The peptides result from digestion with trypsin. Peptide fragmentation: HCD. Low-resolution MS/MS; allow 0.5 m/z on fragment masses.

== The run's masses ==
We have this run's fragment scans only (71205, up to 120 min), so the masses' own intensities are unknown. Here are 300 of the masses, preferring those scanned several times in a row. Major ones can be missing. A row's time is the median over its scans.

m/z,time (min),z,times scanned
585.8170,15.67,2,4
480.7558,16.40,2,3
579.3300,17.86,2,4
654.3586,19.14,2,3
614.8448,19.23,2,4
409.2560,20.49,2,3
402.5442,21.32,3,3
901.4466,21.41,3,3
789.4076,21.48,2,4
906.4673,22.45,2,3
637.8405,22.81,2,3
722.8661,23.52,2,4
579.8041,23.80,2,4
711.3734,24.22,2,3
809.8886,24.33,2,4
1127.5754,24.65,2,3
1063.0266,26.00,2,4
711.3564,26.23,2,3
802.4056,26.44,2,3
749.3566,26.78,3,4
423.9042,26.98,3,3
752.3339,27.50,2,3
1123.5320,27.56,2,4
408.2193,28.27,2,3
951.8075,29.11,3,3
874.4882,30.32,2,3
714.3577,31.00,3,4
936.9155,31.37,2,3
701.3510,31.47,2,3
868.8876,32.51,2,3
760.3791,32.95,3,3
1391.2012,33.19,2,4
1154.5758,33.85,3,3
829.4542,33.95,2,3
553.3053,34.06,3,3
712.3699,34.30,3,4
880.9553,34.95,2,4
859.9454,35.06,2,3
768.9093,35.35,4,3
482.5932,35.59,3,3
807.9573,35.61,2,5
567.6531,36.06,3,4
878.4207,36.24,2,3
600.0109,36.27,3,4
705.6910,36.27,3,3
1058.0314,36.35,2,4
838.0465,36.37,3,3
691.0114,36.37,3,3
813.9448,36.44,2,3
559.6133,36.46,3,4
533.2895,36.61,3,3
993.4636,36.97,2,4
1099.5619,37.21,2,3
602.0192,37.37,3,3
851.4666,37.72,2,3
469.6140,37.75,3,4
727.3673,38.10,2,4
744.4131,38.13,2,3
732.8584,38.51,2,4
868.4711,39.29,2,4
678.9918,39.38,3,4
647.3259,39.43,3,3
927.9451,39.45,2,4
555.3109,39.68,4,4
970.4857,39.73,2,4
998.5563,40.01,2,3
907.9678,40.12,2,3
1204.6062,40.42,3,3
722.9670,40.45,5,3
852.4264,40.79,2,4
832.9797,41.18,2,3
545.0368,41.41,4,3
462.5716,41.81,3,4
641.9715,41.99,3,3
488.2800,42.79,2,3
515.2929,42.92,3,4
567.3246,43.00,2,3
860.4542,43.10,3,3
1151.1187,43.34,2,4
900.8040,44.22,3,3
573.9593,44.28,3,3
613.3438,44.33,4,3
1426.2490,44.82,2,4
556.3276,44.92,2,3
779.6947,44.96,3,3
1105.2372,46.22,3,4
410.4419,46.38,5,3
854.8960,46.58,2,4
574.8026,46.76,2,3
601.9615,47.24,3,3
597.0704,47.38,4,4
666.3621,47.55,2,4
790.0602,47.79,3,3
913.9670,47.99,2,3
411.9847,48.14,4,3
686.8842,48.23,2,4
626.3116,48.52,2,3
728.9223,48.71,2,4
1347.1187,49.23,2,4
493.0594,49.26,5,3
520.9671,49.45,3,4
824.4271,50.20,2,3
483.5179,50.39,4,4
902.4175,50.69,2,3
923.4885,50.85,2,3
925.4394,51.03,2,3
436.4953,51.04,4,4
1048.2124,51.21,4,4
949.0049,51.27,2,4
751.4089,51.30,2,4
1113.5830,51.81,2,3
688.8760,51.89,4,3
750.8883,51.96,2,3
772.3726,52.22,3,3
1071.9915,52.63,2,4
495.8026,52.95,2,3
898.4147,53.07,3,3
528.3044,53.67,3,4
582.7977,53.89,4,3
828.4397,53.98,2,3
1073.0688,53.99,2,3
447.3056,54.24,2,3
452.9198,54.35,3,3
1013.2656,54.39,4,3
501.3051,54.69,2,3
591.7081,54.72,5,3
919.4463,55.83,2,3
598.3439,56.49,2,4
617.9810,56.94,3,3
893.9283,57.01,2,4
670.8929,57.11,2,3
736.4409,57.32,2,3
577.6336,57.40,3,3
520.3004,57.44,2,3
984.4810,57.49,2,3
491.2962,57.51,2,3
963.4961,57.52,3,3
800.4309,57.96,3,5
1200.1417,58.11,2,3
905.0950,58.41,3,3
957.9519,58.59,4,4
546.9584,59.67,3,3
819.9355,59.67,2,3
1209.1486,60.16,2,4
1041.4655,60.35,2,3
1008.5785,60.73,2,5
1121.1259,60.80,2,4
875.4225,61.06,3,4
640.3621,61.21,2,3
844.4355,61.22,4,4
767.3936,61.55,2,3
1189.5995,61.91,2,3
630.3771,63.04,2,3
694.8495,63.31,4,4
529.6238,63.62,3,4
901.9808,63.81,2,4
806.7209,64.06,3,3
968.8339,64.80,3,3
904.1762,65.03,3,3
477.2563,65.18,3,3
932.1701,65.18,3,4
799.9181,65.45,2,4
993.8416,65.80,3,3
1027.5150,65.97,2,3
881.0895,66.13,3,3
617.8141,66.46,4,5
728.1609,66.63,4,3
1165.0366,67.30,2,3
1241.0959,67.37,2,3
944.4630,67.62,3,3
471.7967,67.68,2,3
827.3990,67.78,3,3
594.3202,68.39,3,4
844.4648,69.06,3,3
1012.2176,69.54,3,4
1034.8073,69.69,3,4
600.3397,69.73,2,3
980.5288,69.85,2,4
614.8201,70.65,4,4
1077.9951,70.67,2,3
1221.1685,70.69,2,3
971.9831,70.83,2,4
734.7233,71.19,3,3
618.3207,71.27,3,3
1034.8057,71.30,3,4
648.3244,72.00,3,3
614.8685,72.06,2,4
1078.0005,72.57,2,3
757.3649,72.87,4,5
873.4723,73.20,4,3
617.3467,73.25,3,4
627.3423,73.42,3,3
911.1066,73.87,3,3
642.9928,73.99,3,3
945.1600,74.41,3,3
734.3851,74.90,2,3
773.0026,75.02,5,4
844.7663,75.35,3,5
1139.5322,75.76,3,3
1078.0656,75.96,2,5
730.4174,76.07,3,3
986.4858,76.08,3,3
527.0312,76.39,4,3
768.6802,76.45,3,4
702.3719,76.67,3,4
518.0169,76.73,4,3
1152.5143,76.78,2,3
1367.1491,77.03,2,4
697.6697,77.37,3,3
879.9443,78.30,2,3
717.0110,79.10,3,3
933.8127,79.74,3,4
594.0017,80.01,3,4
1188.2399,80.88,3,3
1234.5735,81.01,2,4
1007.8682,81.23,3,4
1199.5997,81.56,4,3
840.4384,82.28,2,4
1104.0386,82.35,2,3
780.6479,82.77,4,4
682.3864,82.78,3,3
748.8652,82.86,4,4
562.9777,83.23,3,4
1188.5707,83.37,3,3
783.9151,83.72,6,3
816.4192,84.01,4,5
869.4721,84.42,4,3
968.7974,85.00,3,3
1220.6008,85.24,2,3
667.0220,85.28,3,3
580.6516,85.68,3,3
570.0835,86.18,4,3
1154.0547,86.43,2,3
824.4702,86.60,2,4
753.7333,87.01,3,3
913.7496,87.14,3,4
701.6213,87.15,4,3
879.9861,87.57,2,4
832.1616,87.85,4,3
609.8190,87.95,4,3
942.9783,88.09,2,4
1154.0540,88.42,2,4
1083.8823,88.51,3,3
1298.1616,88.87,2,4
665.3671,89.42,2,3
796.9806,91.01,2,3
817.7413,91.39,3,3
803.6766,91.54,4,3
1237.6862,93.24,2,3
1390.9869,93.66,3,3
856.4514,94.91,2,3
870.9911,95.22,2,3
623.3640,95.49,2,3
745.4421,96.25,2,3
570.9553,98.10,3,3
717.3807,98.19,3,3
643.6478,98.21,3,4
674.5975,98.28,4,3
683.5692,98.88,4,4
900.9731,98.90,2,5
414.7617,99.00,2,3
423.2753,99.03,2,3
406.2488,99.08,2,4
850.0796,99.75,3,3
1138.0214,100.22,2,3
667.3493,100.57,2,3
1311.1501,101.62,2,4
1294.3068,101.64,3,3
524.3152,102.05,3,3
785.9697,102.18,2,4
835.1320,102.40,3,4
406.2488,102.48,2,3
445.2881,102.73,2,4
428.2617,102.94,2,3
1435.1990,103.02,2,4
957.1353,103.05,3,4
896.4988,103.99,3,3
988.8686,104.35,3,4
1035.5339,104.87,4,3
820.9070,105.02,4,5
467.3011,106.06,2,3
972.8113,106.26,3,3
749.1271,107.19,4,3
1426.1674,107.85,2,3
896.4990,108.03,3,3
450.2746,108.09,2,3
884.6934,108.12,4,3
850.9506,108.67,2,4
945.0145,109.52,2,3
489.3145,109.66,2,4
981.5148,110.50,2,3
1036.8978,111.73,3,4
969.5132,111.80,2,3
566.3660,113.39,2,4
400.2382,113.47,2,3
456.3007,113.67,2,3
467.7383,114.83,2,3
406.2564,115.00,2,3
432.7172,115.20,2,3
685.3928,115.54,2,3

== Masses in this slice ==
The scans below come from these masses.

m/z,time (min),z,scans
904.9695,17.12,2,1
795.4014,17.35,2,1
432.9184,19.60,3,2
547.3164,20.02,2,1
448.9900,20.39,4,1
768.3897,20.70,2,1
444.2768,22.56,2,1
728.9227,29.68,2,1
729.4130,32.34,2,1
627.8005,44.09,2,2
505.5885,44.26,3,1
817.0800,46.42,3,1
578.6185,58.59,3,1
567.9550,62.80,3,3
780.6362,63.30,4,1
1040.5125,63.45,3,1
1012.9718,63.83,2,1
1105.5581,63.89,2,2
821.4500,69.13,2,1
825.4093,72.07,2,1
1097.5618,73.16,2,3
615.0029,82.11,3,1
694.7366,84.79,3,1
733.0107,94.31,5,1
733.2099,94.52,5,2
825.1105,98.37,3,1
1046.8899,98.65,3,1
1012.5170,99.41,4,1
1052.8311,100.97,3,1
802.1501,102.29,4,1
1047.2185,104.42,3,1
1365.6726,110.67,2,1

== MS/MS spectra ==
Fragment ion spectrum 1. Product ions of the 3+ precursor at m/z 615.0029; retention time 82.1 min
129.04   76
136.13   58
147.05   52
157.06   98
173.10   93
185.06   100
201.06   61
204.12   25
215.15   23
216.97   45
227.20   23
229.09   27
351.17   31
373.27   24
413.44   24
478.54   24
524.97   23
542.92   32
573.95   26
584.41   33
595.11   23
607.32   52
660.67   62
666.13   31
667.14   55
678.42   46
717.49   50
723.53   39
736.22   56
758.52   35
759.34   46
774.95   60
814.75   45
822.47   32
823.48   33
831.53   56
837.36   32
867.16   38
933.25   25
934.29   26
Proposed sequence: LTRKIQTDQGNTDVPR selected as M+1
Confidence: uncertain
Ion assignments: {"758.52": "y(7)", "814.75": "y(14)^2", "215.15": "b(2) +LT", "478.54": "b(8)^2", "542.92": "b(9)^2 +Q", "157.06": "y(1)-H2O", "736.22": "y(13)^2 or b(13)^2"}

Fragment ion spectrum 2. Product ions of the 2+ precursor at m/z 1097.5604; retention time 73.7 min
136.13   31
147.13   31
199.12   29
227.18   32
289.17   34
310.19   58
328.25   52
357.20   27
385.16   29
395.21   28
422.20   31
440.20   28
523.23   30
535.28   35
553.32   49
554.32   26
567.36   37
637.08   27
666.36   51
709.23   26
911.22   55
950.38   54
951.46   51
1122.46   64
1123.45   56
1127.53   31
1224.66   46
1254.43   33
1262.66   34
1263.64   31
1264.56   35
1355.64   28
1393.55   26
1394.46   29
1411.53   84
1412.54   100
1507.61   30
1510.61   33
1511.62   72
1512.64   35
Proposed sequence: IITIGSVVGTMGN(deam)GGQANYAAAK
Confidence: favoured
Close rivals: IITIGSVVGTMGNGGQAN(deam)YAAAK - outside chance
Positional isomers that this scan does not fully resolve.
Ion assignments under the best match: {"147.13": "y(1) +K", "289.17": "y(3) +AA", "523.23": "y(5) +YA", "637.08": "y(6) +N", "950.38": "y(10)", "1122.46": "y(12) +GN(deam)", "1411.53": "y(15) +GTM", "1510.61": "y(16) +V", "227.18": "b(2) +II", "328.25": "b(3) +T", "1393.55": "y(15)-H2O", "1394.46": "y(15)-NH3", "310.19": "b(3)-H2O", "567.36": "b(6)-H2O", "666.36": "b(7)-H2O", "199.12": "a(2)", "136.13": "immonium Y", "1123.45": "y(12) M+1"}

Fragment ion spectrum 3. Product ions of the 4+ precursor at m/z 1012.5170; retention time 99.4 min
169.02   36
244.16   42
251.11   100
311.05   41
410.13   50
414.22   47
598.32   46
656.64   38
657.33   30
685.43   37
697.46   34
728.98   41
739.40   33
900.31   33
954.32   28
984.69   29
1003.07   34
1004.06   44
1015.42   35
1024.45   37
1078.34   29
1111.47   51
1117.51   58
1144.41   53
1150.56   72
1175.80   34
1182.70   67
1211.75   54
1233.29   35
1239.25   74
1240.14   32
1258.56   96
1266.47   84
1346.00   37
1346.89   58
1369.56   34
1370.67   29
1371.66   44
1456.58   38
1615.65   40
Proposed sequence: LHYALVDEVDSILIDEARTPLIISGPAEDSSEMYKR selected as M+1
Confidence: secure
Ion assignments: {"900.31": "y(7)", "1015.42": "y(8) +D", "1144.41": "y(9) +E", "1369.56": "y(12) +GPA", "1456.58": "y(13) +S", "728.98": "y(13)^2", "1175.80": "y(21)^2", "1233.29": "y(22)^2 +D", "1346.00": "y(24)^2 +LI", "1003.07": "y(27)^3 +DSI", "1211.75": "y(33)^3", "251.11": "b(2) +LH", "414.22": "b(3) +Y", "598.32": "b(5) +AL", "697.46": "b(6) +V", "1182.70": "b(21)^2", "1239.25": "b(22)^2 +I", "685.43": "y(12)^2 or b(18)^3", "1150.56": "b(32)^3 or y(31)^3", "1370.67": "y(12) M+1"}

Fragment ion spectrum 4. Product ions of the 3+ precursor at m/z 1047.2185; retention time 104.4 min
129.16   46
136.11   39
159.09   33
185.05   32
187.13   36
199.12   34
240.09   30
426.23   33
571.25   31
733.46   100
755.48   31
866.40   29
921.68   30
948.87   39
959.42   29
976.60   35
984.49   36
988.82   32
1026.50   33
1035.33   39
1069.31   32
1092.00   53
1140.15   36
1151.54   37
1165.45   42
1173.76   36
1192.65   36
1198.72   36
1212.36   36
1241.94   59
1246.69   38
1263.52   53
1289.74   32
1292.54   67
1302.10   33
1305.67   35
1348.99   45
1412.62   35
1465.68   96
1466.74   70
Proposed sequence: SNGGGALTEAVSLSGLFIPAGPIVQVRDNN(deam)GK
Confidence: favoured
Close rivals: SNGGGALTEAVSLSGLFIPAGPIVQ(deam)VRDNNGK - outside chance; SNGGGALTEAVSLSGLFIPAGPIVQVRDN(deam)NGK - outside chance
Positional isomers that this scan does not fully resolve.
Ion assignments under the best match: {"1465.68": "y(14)", "733.46": "y(14)^2", "948.87": "y(18)^2", "1092.00": "y(21)^2 +SLS", "1241.94": "y(24)^2 +EAV", "1292.54": "y(25)^2 +T", "1348.99": "y(26)^2 +L", "1412.62": "y(28)^2 +GA", "129.16": "y(1)-H2O", "1026.50": "b(12)-H2O", "1466.74": "y(14) M+1"}

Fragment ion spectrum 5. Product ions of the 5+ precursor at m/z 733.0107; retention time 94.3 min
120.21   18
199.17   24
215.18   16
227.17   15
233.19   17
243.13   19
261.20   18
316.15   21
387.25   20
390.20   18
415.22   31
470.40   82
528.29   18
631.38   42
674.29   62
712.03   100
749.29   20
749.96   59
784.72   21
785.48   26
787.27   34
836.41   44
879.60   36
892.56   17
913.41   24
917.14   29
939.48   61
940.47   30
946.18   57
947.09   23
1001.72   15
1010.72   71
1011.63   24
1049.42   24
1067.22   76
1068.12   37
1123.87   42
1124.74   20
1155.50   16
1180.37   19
Proposed sequence: LSDVIEQQLEFLILEGTLRPGEKLPPERELAK
Confidence: secure
Ion assignments: {"939.48": "y(8)", "470.40": "y(8)^2", "946.18": "y(17)^2", "631.38": "y(17)^3", "1010.72": "y(18)^2 +E", "674.29": "y(18)^3", "1067.22": "y(19)^2 +L", "712.03": "y(19)^3", "1123.87": "y(20)^2 +I", "1180.37": "y(21)^2 +L", "787.27": "y(21)^3", "836.41": "y(22)^3 +F", "879.60": "y(23)^3 +E", "917.14": "y(24)^3 +L", "316.15": "b(3) +LSD", "415.22": "b(4) +V", "528.29": "b(5) +I", "785.48": "b(7) +EQ", "913.41": "b(8) +Q", "1155.50": "b(10) +LE", "1001.72": "y(18)-H2O^2", "387.25": "a(4)", "120.21": "immonium F", "940.47": "y(8) M+1"}

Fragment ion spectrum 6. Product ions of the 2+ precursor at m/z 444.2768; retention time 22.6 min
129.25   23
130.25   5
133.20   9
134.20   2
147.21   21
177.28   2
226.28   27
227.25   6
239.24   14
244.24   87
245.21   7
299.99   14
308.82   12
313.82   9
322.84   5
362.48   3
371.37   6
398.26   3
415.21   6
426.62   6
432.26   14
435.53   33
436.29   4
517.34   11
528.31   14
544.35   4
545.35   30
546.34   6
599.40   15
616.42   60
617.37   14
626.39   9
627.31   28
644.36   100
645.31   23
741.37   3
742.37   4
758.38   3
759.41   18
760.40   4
Proposed sequence: QFRLVPK
Confidence: secure
Ion assignments: {"147.21": "y(1) +K", "244.24": "y(2) +P", "759.41": "y(6)", "432.26": "b(3) +QFR", "545.35": "b(4) +L", "644.36": "b(5) +V", "741.37": "b(6) +P", "129.25": "y(1)-H2O", "226.28": "y(2)-H2O", "742.37": "y(6)-NH3", "415.21": "b(3)-NH3", "528.31": "b(4)-NH3", "626.39": "b(5)-H2O", "627.31": "b(5)-NH3", "517.34": "a(4)", "435.53": "prec-H2O^2", "546.34": "b(4) M+1", "645.31": "b(5) M+1", "760.40": "y(6) M+1"}

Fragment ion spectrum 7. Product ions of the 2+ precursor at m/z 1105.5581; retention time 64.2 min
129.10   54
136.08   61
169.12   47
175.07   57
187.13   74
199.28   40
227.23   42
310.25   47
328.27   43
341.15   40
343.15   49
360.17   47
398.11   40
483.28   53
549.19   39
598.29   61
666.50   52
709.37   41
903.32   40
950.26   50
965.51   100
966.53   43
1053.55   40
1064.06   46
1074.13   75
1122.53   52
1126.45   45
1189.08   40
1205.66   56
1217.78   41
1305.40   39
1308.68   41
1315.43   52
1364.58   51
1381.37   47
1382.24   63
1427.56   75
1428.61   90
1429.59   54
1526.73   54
Proposed sequence: IITIGSVVGTM(ox)GN(deam)GGQANYAAAK
Confidence: favoured
Close rivals: IITIGSVVGTM(ox)GNGGQAN(deam)YAAAK - outside chance
Positional isomers that this scan does not fully resolve.
Ion assignments under the best match: {"360.17": "y(4)", "950.26": "y(10)", "1122.53": "y(12) +GN(deam)", "1427.56": "y(15) +GTM(ox)", "1526.73": "y(16) +V", "227.23": "b(2) +II", "328.27": "b(3) +T", "129.10": "y(1)-H2O", "310.25": "b(3)-H2O", "199.28": "a(2)", "136.08": "immonium Y"}

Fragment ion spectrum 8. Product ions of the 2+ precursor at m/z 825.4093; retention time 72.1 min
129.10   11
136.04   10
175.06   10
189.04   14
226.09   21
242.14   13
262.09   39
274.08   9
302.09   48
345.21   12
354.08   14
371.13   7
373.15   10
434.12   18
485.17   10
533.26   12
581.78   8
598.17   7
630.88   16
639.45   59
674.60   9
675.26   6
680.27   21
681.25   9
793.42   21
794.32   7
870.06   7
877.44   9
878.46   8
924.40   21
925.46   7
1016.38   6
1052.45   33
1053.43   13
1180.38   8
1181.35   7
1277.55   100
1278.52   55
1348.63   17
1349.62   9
Proposed sequence: MGIAPQQMLFVGDSR
Confidence: secure
Ion assignments: {"175.06": "y(1) +R", "262.09": "y(2) +S", "434.12": "y(4) +GD", "533.26": "y(5) +V", "680.27": "y(6) +F", "793.42": "y(7) +L", "924.40": "y(8) +M", "1052.45": "y(9) +Q", "1180.38": "y(10) +Q", "1277.55": "y(11) +P", "639.45": "y(11)^2", "1348.63": "y(12) +A", "675.26": "y(12)^2", "189.04": "b(2) +MG", "302.09": "b(3) +I", "373.15": "b(4) +A", "598.17": "b(6) +PQ", "581.78": "y(10)-H2O^2", "274.08": "a(3)", "345.21": "a(4)", "681.25": "y(6) M+1", "794.32": "y(7) M+1", "925.46": "y(8) M+1", "1053.43": "y(9) M+1", "1181.35": "y(10) M+1", "1278.52": "y(11) M+1", "1349.62": "y(12) M+1"}

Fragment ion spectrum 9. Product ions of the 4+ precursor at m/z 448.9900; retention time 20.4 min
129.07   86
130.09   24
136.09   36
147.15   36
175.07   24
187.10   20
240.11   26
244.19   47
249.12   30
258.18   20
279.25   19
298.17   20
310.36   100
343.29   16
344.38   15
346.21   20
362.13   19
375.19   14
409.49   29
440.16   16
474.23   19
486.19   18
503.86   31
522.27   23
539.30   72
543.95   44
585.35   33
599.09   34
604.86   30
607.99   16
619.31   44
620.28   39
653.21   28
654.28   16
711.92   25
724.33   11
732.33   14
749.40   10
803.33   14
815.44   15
Proposed sequence: LEKDVMAQRQTFAQK
Confidence: secure
Ion assignments: {"147.15": "y(1) +K", "346.21": "y(3) +AQ", "440.16": "y(7)^2", "503.86": "y(8)^2 +Q", "539.30": "y(9)^2 +A", "604.86": "y(10)^2 +M", "711.92": "y(12)^2 +DV", "486.19": "b(4)", "585.35": "b(5) +V", "724.33": "b(12)^2", "129.07": "y(1)-H2O", "258.18": "y(2)-NH3", "343.29": "a(3)"}

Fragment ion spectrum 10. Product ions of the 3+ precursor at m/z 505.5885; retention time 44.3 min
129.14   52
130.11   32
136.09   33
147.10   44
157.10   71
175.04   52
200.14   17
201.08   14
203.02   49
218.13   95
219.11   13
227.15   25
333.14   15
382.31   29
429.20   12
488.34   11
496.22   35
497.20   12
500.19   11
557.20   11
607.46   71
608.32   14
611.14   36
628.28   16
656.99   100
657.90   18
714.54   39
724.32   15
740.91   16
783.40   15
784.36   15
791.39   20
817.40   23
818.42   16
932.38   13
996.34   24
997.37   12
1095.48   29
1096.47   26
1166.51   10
Proposed sequence: SDVLRGYLDYDAK
Confidence: secure
Ion assignments: {"147.10": "y(1) +K", "218.13": "y(2) +A", "333.14": "y(3) +D", "496.22": "y(4) +Y", "611.14": "y(5) +D", "724.32": "y(6) +L", "607.46": "y(10)^2", "656.99": "y(11)^2 +V", "714.54": "y(12)^2 +D", "203.02": "b(2) +SD", "628.28": "b(6)", "791.39": "b(7) +Y", "129.14": "y(1)-H2O", "200.14": "y(2)-H2O", "175.04": "a(2)", "136.09": "immonium Y", "497.20": "y(4) M+1"}

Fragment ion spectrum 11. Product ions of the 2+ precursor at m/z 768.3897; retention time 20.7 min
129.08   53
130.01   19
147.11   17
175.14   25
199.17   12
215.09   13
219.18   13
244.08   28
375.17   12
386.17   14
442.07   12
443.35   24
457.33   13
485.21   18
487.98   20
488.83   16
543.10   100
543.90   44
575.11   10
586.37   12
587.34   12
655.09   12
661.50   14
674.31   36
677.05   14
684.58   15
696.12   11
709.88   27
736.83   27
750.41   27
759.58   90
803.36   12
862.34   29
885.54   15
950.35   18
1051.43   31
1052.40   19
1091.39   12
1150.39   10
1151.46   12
Proposed sequence: KDAAVTFEPTTNNK
Confidence: secure
Ion assignments: {"147.11": "y(1) +K", "375.17": "y(3) +NN", "674.31": "y(6) +PTT", "803.36": "y(7) +E", "950.35": "y(8) +F", "1051.43": "y(9) +T", "1150.39": "y(10) +V", "244.08": "b(2) +KD", "386.17": "b(4) +AA", "485.21": "b(5) +V", "586.37": "b(6) +T", "862.34": "b(8) +FE", "129.08": "y(1)-H2O", "759.58": "prec-H2O^2", "1052.40": "y(9) M+1"}

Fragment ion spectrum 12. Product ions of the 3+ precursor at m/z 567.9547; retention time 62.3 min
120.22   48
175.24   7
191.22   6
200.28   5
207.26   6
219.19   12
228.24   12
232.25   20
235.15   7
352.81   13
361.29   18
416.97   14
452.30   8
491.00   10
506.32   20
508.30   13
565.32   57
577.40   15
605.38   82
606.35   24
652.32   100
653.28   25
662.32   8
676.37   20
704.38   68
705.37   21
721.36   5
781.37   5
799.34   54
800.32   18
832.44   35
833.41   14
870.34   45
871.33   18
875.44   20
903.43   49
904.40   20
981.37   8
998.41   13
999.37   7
Proposed sequence: RWYVVQAFSGFEGR
Confidence: secure
Ion assignments: {"175.24": "y(1) +R", "232.25": "y(2) +G", "361.29": "y(3) +E", "508.30": "y(4) +F", "565.32": "y(5) +G", "652.32": "y(6) +S", "799.34": "y(7) +F", "870.34": "y(8) +A", "998.41": "y(9) +Q", "506.32": "b(3) +RWY", "605.38": "b(4) +V", "704.38": "b(5) +V", "352.81": "b(5)^2", "832.44": "b(6) +Q", "416.97": "b(6)^2", "903.43": "b(7) +A", "452.30": "b(7)^2", "781.37": "y(7)-H2O", "491.00": "y(9)-H2O^2", "662.32": "b(11)-H2O^2", "577.40": "a(4)", "120.22": "immonium F", "606.35": "b(4) M+1", "653.28": "y(6) M+1", "705.37": "b(5) M+1", "800.32": "y(7) M+1", "833.41": "b(6) M+1", "871.33": "y(8) M+1", "904.40": "b(7) M+1", "999.37": "y(9) M+1"}

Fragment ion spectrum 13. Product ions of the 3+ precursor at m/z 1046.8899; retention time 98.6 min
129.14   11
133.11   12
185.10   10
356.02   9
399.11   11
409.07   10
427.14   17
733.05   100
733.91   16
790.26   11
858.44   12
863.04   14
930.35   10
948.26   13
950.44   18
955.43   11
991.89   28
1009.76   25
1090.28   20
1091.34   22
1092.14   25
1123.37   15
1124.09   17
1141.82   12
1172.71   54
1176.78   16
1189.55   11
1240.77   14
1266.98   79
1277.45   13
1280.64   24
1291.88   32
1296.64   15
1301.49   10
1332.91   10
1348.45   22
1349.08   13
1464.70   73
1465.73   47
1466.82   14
Proposed sequence: SNGGGALTEAVSLSGLFIPAGPIVQVRDNNGK
Confidence: probable
Ion assignments: {"930.35": "y(8)", "1296.64": "y(12)", "1464.70": "y(14) +PA", "733.05": "y(14)^2", "863.04": "y(16)^2 +FI", "948.26": "y(18)^2 +GL", "991.89": "y(19)^2 +S", "1176.78": "y(23)^2", "1291.88": "y(25)^2 +TE", "1348.45": "y(26)^2 +L", "858.44": "b(10)", "1301.49": "b(15)", "950.44": "b(21)^2", "129.14": "y(1)-H2O", "185.10": "b(2)-NH3", "356.02": "b(5)-NH3", "427.14": "b(6)-NH3", "1465.73": "y(14) M+1"}

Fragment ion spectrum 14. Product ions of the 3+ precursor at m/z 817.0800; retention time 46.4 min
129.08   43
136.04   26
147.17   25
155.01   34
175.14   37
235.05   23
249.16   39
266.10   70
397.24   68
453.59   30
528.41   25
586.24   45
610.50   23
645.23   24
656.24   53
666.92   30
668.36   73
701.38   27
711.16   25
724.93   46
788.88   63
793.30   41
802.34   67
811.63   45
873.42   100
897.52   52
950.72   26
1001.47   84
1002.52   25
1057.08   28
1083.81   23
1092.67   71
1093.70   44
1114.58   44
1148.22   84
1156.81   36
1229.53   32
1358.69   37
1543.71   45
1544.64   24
Proposed sequence: HQAYGVHLGQEDLQATDLNAIR
Confidence: secure
Ion assignments: {"175.14": "y(1) +R", "586.24": "y(5)", "701.38": "y(6) +D", "802.34": "y(7) +T", "873.42": "y(8) +A", "1001.47": "y(9) +Q", "1114.58": "y(10) +L", "1229.53": "y(11) +D", "1358.69": "y(12) +E", "1543.71": "y(14) +GQ", "897.52": "y(16)^2 +HL", "1057.08": "y(19)^2 +YGV", "1092.67": "y(20)^2 +A", "1156.81": "y(21)^2 +Q", "266.10": "b(2) +HQ", "656.24": "b(6)", "793.30": "b(7) +H", "397.24": "b(7)^2", "453.59": "b(8)^2 +L", "610.50": "b(11)^2 +GQE", "668.36": "b(12)^2 +D", "724.93": "b(13)^2 +L", "788.88": "b(14)^2 +Q", "1083.81": "y(20)-H2O^2 or y(20)-NH3^2", "136.04": "immonium Y", "1002.52": "y(9) M+1", "1544.64": "y(14) M+1"}

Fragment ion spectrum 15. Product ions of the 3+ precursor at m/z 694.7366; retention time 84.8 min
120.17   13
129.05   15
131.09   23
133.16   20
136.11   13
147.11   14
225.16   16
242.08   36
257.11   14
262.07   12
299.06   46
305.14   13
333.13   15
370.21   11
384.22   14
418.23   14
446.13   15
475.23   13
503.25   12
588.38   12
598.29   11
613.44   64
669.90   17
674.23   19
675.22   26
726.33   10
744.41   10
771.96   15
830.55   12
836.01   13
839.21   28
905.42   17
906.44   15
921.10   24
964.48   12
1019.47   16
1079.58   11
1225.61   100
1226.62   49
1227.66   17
Proposed sequence: IQGIGAGFIPANLDLKLVDK
Confidence: probable
Ion assignments: {"147.11": "y(1) +K", "262.07": "y(2) +D", "830.55": "y(7)", "1225.61": "y(11)", "613.44": "y(11)^2", "669.90": "y(12)^2 +I", "771.96": "y(14)^2 +GF", "836.01": "y(16)^2 +GA", "921.10": "y(18)^2 +GI", "242.08": "b(2) +IQ", "299.06": "b(3) +G", "744.41": "b(8)", "129.05": "y(1)-H2O", "225.16": "b(2)-NH3", "726.33": "b(8)-H2O", "675.22": "b(14)-H2O^2", "384.22": "a(4)", "120.17": "immonium F", "1226.62": "y(11) M+1"}

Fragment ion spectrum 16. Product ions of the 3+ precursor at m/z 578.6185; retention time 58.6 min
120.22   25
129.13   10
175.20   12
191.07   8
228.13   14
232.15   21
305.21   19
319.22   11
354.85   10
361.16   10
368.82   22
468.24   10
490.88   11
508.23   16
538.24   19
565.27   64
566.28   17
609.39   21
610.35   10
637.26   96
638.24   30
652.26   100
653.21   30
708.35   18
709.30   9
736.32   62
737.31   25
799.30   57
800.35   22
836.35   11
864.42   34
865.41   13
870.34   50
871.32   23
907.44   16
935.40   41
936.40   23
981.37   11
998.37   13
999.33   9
Relative to scan 12, the neutral mass is about 31.99 Da heavier. Shared peaks include scan 12's y(2), y(3), y(4), y(5), y(6), y(7), y(8) and y(9). Moved by the same mass, divided by the ion's charge: scan 12's b(3) to 538.24, b(4) to 637.26, b(5) to 736.32, b(5)^2 to 368.82, b(6) to 864.42.
Proposed sequence: RW(diox)YVVQAFSGFEGR
Confidence: probable
Ion assignments: {"175.20": "y(1) +R", "232.15": "y(2) +G", "361.16": "y(3) +E", "508.23": "y(4) +F", "565.27": "y(5) +G", "652.26": "y(6) +S", "799.30": "y(7) +F", "870.34": "y(8) +A", "998.37": "y(9) +Q", "538.24": "b(3) +RW(diox)Y", "637.26": "b(4) +V", "319.22": "b(4)^2", "736.32": "b(5) +V", "368.82": "b(5)^2", "864.42": "b(6) +Q", "935.40": "b(7) +A", "468.24": "b(7)^2", "981.37": "y(9)-NH3", "490.88": "y(9)-H2O^2", "129.13": "a(1)", "708.35": "a(5)", "836.35": "a(6)", "566.28": "y(5) M+1", "638.24": "b(4) M+1", "653.21": "y(6) M+1", "737.31": "b(5) M+1", "800.35": "y(7) M+1", "865.41": "b(6) M+1", "871.32": "y(8) M+1", "936.40": "b(7) M+1", "999.33": "y(9) M+1"}

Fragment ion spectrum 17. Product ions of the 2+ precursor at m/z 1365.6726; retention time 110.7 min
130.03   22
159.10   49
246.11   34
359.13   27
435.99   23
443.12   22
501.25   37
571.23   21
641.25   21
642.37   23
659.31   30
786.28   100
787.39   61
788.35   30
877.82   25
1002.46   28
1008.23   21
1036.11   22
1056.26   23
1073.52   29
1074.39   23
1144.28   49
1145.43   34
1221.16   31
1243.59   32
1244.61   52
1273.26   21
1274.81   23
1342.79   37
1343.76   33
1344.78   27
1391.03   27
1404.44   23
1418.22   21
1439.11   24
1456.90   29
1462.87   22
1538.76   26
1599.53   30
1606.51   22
Proposed sequence: NMITGAAQMDGAILVVAATDGPMPQTR selected as M+1
Confidence: probable
Ion assignments: {"501.25": "y(4)", "786.28": "y(7) +GPM", "1002.46": "y(9) +TD", "1073.52": "y(10) +A", "1243.59": "y(12) +VA", "1342.79": "y(13) +V", "1036.11": "y(20)^2", "246.11": "b(2) +NM", "359.13": "b(3) +I", "659.31": "b(7)", "443.12": "b(4)-NH3", "571.23": "b(6)-NH3", "641.25": "b(7)-H2O", "642.37": "b(7)-NH3", "1074.39": "y(10) M+1", "1343.76": "y(13) M+1"}

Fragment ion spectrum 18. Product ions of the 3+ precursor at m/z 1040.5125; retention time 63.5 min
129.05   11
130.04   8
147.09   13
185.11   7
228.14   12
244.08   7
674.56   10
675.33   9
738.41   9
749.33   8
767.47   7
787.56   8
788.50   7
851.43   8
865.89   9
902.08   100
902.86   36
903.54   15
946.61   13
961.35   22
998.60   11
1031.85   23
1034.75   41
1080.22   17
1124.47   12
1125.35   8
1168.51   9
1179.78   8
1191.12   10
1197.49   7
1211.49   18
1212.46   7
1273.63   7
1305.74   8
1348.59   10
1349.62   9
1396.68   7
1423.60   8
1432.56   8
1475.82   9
Proposed sequence: EKALDALRQVGLENYAHSYPDELSGGMR
Confidence: probable
Ion assignments: {"749.33": "y(7)", "961.35": "y(9) +PD", "1124.47": "y(10) +Y", "1211.49": "y(11) +S", "1348.59": "y(12) +H", "851.43": "b(15)^2", "1080.22": "b(19)^2", "998.60": "b(18)^2 or y(18)^2", "1423.60": "b(13) or y(26)-NH3^2", "1034.75": "prec-H2O^3", "1125.35": "y(10) M+1", "1212.46": "y(11) M+1", "1349.62": "y(12) M+1"}

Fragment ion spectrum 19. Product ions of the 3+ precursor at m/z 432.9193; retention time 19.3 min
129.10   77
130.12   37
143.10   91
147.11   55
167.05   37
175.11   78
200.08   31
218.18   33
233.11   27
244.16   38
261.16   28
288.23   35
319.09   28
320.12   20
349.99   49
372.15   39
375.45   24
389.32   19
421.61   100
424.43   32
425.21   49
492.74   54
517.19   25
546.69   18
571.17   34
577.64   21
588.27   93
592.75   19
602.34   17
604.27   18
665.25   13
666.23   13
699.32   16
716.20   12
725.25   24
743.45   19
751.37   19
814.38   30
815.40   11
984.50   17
Proposed sequence: AAGLGIAYHAKPK
Confidence: secure
Ion assignments: {"147.11": "y(1) +K", "244.16": "y(2) +P", "743.45": "y(6)", "814.38": "y(7) +A", "984.50": "y(9) +GI", "492.74": "y(9)^2", "577.64": "y(11)^2 +GL", "143.10": "b(2) +AA", "200.08": "b(3) +G", "129.10": "y(1)-H2O", "425.21": "y(4)-H2O", "233.11": "b(6)-H2O^2", "699.32": "b(8)-H2O", "372.15": "y(3) or y(6)^2", "815.40": "y(7) M+1"}

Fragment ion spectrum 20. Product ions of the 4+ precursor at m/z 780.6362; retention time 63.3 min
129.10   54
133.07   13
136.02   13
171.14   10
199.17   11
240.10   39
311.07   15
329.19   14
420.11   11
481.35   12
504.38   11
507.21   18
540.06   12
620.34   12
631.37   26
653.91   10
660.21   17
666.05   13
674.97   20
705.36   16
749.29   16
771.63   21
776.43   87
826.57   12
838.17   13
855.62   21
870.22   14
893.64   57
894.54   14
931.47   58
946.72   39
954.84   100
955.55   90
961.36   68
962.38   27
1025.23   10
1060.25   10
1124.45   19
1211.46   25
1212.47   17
The same neutral mass as scan 18, at another charge and at about the same time. Shared peaks include that scan's y(7), y(9), y(10) and y(11).
Proposed sequence: EKALDALRQVGLENYAHSYPDELSGGMR
Confidence: probable
Ion assignments: {"420.11": "y(4)", "507.21": "y(5) +S", "620.34": "y(6) +L", "749.29": "y(7) +E", "961.36": "y(9) +PD", "481.35": "y(9)^2", "1124.45": "y(10) +Y", "1211.46": "y(11) +S", "674.97": "y(12)^2 +H", "893.64": "y(24)^3", "931.47": "y(25)^3 +L", "329.19": "b(3) +EKA", "240.10": "b(2)-H2O", "311.07": "b(3)-H2O", "666.05": "y(18)^3 or b(18)^3", "954.84": "b(17)^2 or y(26)^3", "776.43": "prec-H2O^4", "136.02": "immonium Y", "962.38": "y(9) M+1", "1212.47": "y(11) M+1"}

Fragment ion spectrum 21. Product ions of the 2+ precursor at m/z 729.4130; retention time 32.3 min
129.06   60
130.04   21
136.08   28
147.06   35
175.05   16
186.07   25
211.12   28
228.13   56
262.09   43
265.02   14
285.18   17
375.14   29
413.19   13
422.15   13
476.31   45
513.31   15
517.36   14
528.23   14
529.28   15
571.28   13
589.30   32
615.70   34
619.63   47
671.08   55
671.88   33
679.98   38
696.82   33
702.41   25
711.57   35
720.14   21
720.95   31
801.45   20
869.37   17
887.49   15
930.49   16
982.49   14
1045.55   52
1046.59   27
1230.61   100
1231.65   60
Proposed sequence: VQGKDEVILTLN(deam)K
Confidence: secure
Ion assignments: {"147.06": "y(1) +K", "262.09": "y(2) +N(deam)", "375.14": "y(3) +L", "476.31": "y(4) +T", "589.30": "y(5) +L", "702.41": "y(6) +I", "801.45": "y(7) +V", "930.49": "y(8) +E", "1045.55": "y(9) +D", "1230.61": "y(11) +GK", "615.70": "y(11)^2", "679.98": "y(12)^2 +Q", "228.13": "b(2) +VQ", "285.18": "b(3) +G", "413.19": "b(4) +K", "528.23": "b(5) +D", "869.37": "b(8) +EVI", "982.49": "b(9) +L", "129.06": "y(1)-H2O", "571.28": "y(5)-H2O", "211.12": "b(2)-NH3", "720.14": "prec-H2O^2", "1046.59": "y(9) M+1", "1231.65": "y(11) M+1"}

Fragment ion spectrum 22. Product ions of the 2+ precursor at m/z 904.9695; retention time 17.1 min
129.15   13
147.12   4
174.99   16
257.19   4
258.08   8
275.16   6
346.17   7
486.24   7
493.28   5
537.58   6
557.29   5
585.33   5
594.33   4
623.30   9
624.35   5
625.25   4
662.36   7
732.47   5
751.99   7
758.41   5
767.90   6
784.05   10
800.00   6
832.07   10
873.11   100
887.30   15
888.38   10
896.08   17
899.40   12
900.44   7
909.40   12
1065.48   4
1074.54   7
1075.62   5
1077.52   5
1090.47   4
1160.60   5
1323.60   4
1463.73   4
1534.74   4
Compared with scan 9, this peptide measures about 15.99 Da heavier. Shared peaks include that scan's b(4), b(5), y(1) and y(3).
Proposed sequence: LEKDVM(ox)AQRQTFAQK
Confidence: secure
Ion assignments: {"147.12": "y(1) +K", "275.16": "y(2) +Q", "346.17": "y(3) +A", "493.28": "y(4) +F", "594.33": "y(5) +T", "1077.52": "y(9)", "1323.60": "y(11) +VM(ox)", "662.36": "y(11)^2", "784.05": "y(13)^2 +KD", "486.24": "b(4)", "585.33": "b(5) +V", "732.47": "b(6) +M(ox)", "1463.73": "b(12)", "1534.74": "b(13) +A", "767.90": "b(13)^2", "832.07": "b(14)^2 +Q", "129.15": "y(1)-H2O", "257.19": "y(2)-H2O", "258.08": "y(2)-NH3", "557.29": "a(5)", "896.08": "prec-H2O^2"}

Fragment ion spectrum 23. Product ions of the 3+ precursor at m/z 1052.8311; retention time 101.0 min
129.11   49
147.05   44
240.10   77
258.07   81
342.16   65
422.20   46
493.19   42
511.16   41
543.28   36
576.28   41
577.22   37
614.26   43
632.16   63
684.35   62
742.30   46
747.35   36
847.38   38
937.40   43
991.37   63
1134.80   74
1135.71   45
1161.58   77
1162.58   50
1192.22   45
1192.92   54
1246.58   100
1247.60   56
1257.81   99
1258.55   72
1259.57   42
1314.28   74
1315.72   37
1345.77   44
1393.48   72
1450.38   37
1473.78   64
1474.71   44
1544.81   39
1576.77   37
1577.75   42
Proposed sequence: EQLSALMDGETLDSELLNELAHN(deam)PEMQK
Confidence: uncertain
Close rivals: EQLSALMDGETLDSELLNELAHNPEMQ(deam)K - outside chance; EQLSALMDGETLDSELLN(deam)ELAHNPEMQK - outside chance
Positional isomers that this scan does not fully resolve.
Ion assignments under the best match: {"147.05": "y(1) +K", "632.16": "y(5)", "747.35": "y(6) +N(deam)", "991.37": "y(17)^2", "1134.80": "y(20)^2 +GET", "1192.92": "y(21)^2 +D", "1257.81": "y(22)^2 +M", "1393.48": "y(25)^2 +SAL", "1450.38": "y(26)^2 +L", "258.07": "b(2) +EQ", "129.11": "y(1)-H2O", "240.10": "b(2)-H2O", "511.16": "b(5)-H2O"}

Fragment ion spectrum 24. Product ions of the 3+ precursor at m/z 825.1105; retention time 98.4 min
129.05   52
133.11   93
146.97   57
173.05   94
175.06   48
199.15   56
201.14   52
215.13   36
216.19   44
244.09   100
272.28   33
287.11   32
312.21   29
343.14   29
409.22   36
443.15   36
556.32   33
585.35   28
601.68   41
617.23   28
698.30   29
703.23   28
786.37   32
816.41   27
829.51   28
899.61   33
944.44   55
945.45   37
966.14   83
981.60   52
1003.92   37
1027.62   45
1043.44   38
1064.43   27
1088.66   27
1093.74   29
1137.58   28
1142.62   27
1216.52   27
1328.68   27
Proposed sequence: SIPTIMIFKN(deam)GQVVDMLNGAVPK
Confidence: uncertain
Close rivals: SIPTIMIFKNGQ(deam)VVDMLNGAVPK - uncertain
Positional isomers that this scan does not fully resolve.
Ion assignments under the best match: {"146.97": "y(1) +K", "244.09": "y(2) +P", "343.14": "y(3) +V", "585.35": "y(6) +NGA", "698.30": "y(7) +L", "829.51": "y(8) +M", "944.44": "y(9) +D", "1043.44": "y(10) +V", "1142.62": "y(11) +V", "786.37": "y(15)^2", "981.60": "y(18)^2 +MIF", "1088.66": "y(20)^2 +TI", "1137.58": "y(21)^2 +P", "201.14": "b(2) +SI", "129.05": "y(1)-H2O", "173.05": "a(2)", "945.45": "y(9) M+1"}

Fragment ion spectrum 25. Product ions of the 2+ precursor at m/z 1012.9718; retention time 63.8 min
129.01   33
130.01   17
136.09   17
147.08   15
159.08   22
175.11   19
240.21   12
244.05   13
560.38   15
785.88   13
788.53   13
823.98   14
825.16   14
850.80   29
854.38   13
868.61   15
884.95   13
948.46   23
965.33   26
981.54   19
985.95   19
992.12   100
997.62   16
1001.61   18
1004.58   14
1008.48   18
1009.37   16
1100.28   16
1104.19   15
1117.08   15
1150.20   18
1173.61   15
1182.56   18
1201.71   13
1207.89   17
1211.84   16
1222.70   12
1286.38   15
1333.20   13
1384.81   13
Proposed sequence: EDEDALEQARRAHEEAR
Confidence: probable
Ion assignments: {"175.11": "y(1) +R", "868.61": "y(7)", "560.38": "b(5)", "1001.61": "b(9)", "1384.81": "b(12) +RRA"}

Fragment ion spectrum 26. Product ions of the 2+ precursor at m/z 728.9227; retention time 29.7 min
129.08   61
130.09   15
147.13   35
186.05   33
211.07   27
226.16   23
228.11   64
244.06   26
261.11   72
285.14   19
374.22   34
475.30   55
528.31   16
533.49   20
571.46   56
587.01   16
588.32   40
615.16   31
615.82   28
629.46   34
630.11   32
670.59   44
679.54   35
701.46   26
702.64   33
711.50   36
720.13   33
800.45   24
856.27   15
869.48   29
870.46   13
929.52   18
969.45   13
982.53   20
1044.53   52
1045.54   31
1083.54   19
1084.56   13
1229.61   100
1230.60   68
Against scan 21, the neutral mass is about 0.98 Da lighter. Recurring here: scan 21's b(2), b(3), b(5), b(8), b(9), y(1), y(11)^2 and y(12)^2.
Proposed sequence: VQGKDEVILTLNK
Confidence: secure
Ion assignments: {"147.13": "y(1) +K", "261.11": "y(2) +N", "374.22": "y(3) +L", "475.30": "y(4) +T", "588.32": "y(5) +L", "701.46": "y(6) +I", "800.45": "y(7) +V", "929.52": "y(8) +E", "1044.53": "y(9) +D", "587.01": "y(10)^2 +K", "1229.61": "y(11) +G", "615.82": "y(11)^2", "679.54": "y(12)^2 +Q", "228.11": "b(2) +VQ", "285.14": "b(3) +G", "528.31": "b(5) +KD", "869.48": "b(8) +EVI", "982.53": "b(9) +L", "1083.54": "b(10) +T", "129.08": "y(1)-H2O", "244.06": "y(2)-NH3", "211.07": "b(2)-NH3", "720.13": "prec-H2O^2", "870.46": "b(8) M+1", "1045.54": "y(9) M+1", "1084.56": "b(10) M+1", "1230.60": "y(11) M+1"}

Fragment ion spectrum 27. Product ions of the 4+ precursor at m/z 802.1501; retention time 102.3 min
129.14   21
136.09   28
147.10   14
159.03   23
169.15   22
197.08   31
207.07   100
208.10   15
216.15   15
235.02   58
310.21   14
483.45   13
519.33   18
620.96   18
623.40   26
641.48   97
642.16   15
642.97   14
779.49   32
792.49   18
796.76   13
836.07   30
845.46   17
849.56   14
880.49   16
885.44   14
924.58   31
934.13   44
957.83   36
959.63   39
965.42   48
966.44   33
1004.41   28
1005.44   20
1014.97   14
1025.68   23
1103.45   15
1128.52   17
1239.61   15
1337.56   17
Proposed sequence: SFVDGEWRFNVPVLWDQYPHIVGWEK selected as M+2
Confidence: probable
Ion assignments: {"147.10": "y(1) +K", "519.33": "y(4) +GWE", "965.42": "y(8)", "483.45": "y(8)^2", "1128.52": "y(9) +Y", "779.49": "y(12)^2 +WDQ", "836.07": "y(13)^2 +L", "885.44": "y(14)^2 +V", "934.13": "y(15)^2 +P", "957.83": "y(23)^3", "235.02": "b(2) +SF", "1337.56": "b(11)", "129.14": "y(1)-H2O", "1239.61": "y(10)-NH3", "207.07": "a(2)", "136.09": "immonium Y", "159.03": "immonium W", "966.44": "y(8) M+1"}

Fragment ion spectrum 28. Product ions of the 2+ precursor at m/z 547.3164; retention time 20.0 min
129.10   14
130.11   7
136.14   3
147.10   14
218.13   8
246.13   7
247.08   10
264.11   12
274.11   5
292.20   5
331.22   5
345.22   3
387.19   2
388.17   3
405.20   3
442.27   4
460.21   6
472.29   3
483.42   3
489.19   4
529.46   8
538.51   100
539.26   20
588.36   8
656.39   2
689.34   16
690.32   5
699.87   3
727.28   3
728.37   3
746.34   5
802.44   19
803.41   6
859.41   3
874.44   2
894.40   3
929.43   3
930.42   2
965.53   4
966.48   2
Proposed sequence: QYLTKELAK
Confidence: secure
Ion assignments: {"147.10": "y(1) +K", "218.13": "y(2) +A", "331.22": "y(3) +L", "460.21": "y(4) +E", "588.36": "y(5) +K", "689.34": "y(6) +T", "345.22": "y(6)^2", "802.44": "y(7) +L", "965.53": "y(8) +Y", "483.42": "y(8)^2", "292.20": "b(2) +QY", "405.20": "b(3) +L", "129.10": "y(1)-H2O", "442.27": "y(4)-H2O", "274.11": "b(2)-H2O", "387.19": "b(3)-H2O", "388.17": "b(3)-NH3", "489.19": "b(4)-NH3", "746.34": "b(6)-NH3", "859.41": "b(7)-NH3", "929.43": "b(8)-H2O", "264.11": "a(2)", "538.51": "prec-H2O^2", "539.26": "prec-NH3^2", "136.14": "immonium Y", "690.32": "y(6) M+1", "803.41": "y(7) M+1", "966.48": "y(8) M+1"}

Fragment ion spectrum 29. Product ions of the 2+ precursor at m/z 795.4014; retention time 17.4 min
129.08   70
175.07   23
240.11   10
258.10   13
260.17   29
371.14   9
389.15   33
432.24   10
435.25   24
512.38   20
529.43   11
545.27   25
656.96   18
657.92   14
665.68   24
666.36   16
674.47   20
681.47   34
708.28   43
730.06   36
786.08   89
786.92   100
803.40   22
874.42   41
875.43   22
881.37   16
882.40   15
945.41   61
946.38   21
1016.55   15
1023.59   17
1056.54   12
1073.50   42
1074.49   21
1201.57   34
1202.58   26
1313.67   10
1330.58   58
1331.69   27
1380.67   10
Proposed sequence: MKEQQAAEELREK
Confidence: secure
Ion assignments: {"432.24": "y(3) +REK", "545.27": "y(4) +L", "674.47": "y(5) +E", "803.40": "y(6) +E", "874.42": "y(7) +A", "945.41": "y(8) +A", "1073.50": "y(9) +Q", "1201.57": "y(10) +Q", "1330.58": "y(11) +E", "665.68": "y(11)^2", "730.06": "y(12)^2 +K", "260.17": "b(2) +MK", "389.15": "b(3) +E", "129.08": "y(1)-H2O", "258.10": "y(2)-H2O", "1056.54": "y(9)-NH3", "1313.67": "y(11)-NH3", "656.96": "y(11)-H2O^2", "371.14": "b(3)-H2O", "786.08": "prec-H2O^2", "875.43": "y(7) M+1", "946.38": "y(8) M+1", "1074.49": "y(9) M+1", "1202.58": "y(10) M+1", "1331.69": "y(11) M+1"}

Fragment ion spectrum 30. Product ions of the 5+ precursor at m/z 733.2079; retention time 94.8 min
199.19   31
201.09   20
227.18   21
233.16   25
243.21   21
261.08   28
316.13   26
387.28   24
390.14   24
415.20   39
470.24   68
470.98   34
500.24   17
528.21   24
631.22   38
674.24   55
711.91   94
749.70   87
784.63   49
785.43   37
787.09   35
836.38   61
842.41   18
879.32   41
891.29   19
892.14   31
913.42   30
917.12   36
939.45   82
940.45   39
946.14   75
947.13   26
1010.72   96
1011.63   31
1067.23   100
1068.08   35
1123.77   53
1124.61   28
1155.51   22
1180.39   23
Proposed sequence: LSDVIEQQLEFLILEGTLRPGEKLPPERELAK selected as M+1
Confidence: uncertain
Close rivals: LSDVIEQQ(deam)LEFLILEGTLRPGEKLPPERELAK - outside chance; LSDVIEQ(deam)QLEFLILEGTLRPGEKLPPERELAK - outside chance
Ion assignments under the best match: {"842.41": "y(7)", "939.45": "y(8) +P", "470.24": "y(8)^2", "946.14": "y(17)^2", "631.22": "y(17)^3", "1010.72": "y(18)^2 +E", "674.24": "y(18)^3", "1067.23": "y(19)^2 +L", "711.91": "y(19)^3", "1123.77": "y(20)^2 +I", "749.70": "y(20)^3", "1180.39": "y(21)^2 +L", "836.38": "y(22)^3 +F", "879.32": "y(23)^3 +E", "917.12": "y(24)^3 +L", "201.09": "b(2) +LS", "316.13": "b(3) +D", "415.20": "b(4) +V", "528.21": "b(5) +I", "913.42": "b(8) +EQQ", "1155.51": "b(10) +LE", "387.28": "a(4)", "500.24": "a(5)", "940.45": "y(8) M+1"}

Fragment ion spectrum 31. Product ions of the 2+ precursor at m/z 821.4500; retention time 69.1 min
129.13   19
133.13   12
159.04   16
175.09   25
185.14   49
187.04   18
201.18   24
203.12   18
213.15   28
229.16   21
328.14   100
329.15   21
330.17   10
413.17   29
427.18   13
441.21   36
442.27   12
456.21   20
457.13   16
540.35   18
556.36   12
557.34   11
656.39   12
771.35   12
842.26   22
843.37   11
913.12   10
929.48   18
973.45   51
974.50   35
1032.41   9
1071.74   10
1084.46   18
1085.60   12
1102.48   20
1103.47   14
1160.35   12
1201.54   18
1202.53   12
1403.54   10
Proposed sequence: LVDIVEPTEKTVDAL
Confidence: probable
Ion assignments: {"203.12": "y(2) +AL", "973.45": "y(9)", "1102.48": "y(10) +E", "1201.54": "y(11) +V", "213.15": "b(2) +LV", "328.14": "b(3) +D", "441.21": "b(4) +I", "540.35": "b(5) +V", "1084.46": "y(10)-H2O", "185.14": "a(2)", "413.17": "a(4)", "442.27": "b(4) M+1", "974.50": "y(9) M+1", "1085.60": "y(10)-H2O M+1", "1103.47": "y(10) M+1", "1202.53": "y(11) M+1"}

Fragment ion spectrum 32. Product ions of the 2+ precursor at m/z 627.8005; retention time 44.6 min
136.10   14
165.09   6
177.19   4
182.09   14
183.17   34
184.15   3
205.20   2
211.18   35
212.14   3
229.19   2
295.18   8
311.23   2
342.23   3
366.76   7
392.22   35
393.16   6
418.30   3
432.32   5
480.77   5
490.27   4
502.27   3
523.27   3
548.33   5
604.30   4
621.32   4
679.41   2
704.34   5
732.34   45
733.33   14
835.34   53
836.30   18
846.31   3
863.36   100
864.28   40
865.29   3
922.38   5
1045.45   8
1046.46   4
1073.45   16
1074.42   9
Proposed sequence: RGFEGGQMPLY
Confidence: secure
Ion assignments: {"182.09": "y(1) +Y", "295.18": "y(2) +L", "392.22": "y(3) +P", "523.27": "y(4) +M", "490.27": "b(4)", "604.30": "b(6) +GG", "732.34": "b(7) +Q", "366.76": "b(7)^2", "863.36": "b(8) +M", "480.77": "b(9)^2 +P", "1073.45": "b(10) +L", "165.09": "y(1)-NH3", "846.31": "b(8)-NH3", "704.34": "a(7)", "835.34": "a(8)", "1045.45": "a(10)", "136.10": "immonium Y", "393.16": "y(3) M+1", "733.33": "b(7) M+1", "864.28": "b(8) M+1", "1074.42": "b(10) M+1"}

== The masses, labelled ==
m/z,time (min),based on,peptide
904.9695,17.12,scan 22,LEKDVM(ox)AQRQTFAQK
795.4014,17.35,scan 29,MKEQQAAEELREK
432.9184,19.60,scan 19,AAGLGIAYHAKPK
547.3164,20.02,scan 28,QYLTKELAK
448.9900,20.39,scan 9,LEKDVMAQRQTFAQK
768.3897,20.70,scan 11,KDAAVTFEPTTNNK
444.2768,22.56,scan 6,QFRLVPK
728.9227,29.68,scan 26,VQGKDEVILTLNK
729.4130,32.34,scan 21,VQGKDEVILTLN(deam)K
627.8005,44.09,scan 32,RGFEGGQMPLY
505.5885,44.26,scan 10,SDVLRGYLDYDAK
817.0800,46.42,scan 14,HQAYGVHLGQEDLQATDLNAIR
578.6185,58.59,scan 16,RW(diox)YVVQAFSGFEGR
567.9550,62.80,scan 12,RWYVVQAFSGFEGR
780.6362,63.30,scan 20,EKALDALRQVGLENYAHSYPDELSGGMR
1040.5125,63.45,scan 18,EKALDALRQVGLENYAHSYPDELSGGMR
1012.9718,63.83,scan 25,EDEDALEQARRAHEEAR
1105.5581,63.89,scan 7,IITIGSVVGTM(ox)GN(deam)GGQANYAAAK (site uncertain)
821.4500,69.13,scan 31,LVDIVEPTEKTVDAL
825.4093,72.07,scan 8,MGIAPQQMLFVGDSR
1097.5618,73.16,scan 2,IITIGSVVGTMGN(deam)GGQANYAAAK (site uncertain)
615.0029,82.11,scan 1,LTRKIQTDQGNTDVPR selected as M+1 (only a guess)
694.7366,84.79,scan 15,IQGIGAGFIPANLDLKLVDK
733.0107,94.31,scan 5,LSDVIEQQLEFLILEGTLRPGEKLPPERELAK
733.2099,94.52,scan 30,LSDVIEQQLEFLILEGTLRPGEKLPPERELAK selected as M+1 (modification uncertain)
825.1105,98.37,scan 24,SIPTIMIFKN(deam)GQVVDMLNGAVPK (site uncertain)
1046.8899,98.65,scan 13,SNGGGALTEAVSLSGLFIPAGPIVQVRDNNGK
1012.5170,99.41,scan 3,LHYALVDEVDSILIDEARTPLIISGPAEDSSEMYKR selected as M+1
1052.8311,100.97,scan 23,EQLSALMDGETLDSELLNELAHN(deam)PEMQK (uncertain)
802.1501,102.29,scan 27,SFVDGEWRFNVPVLWDQYPHIVGWEK selected as M+2
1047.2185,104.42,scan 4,SNGGGALTEAVSLSGLFIPAGPIVQVRDNN(deam)GK (site uncertain)
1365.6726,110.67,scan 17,NMITGAAQMDGAILVVAATDGPMPQTR selected as M+1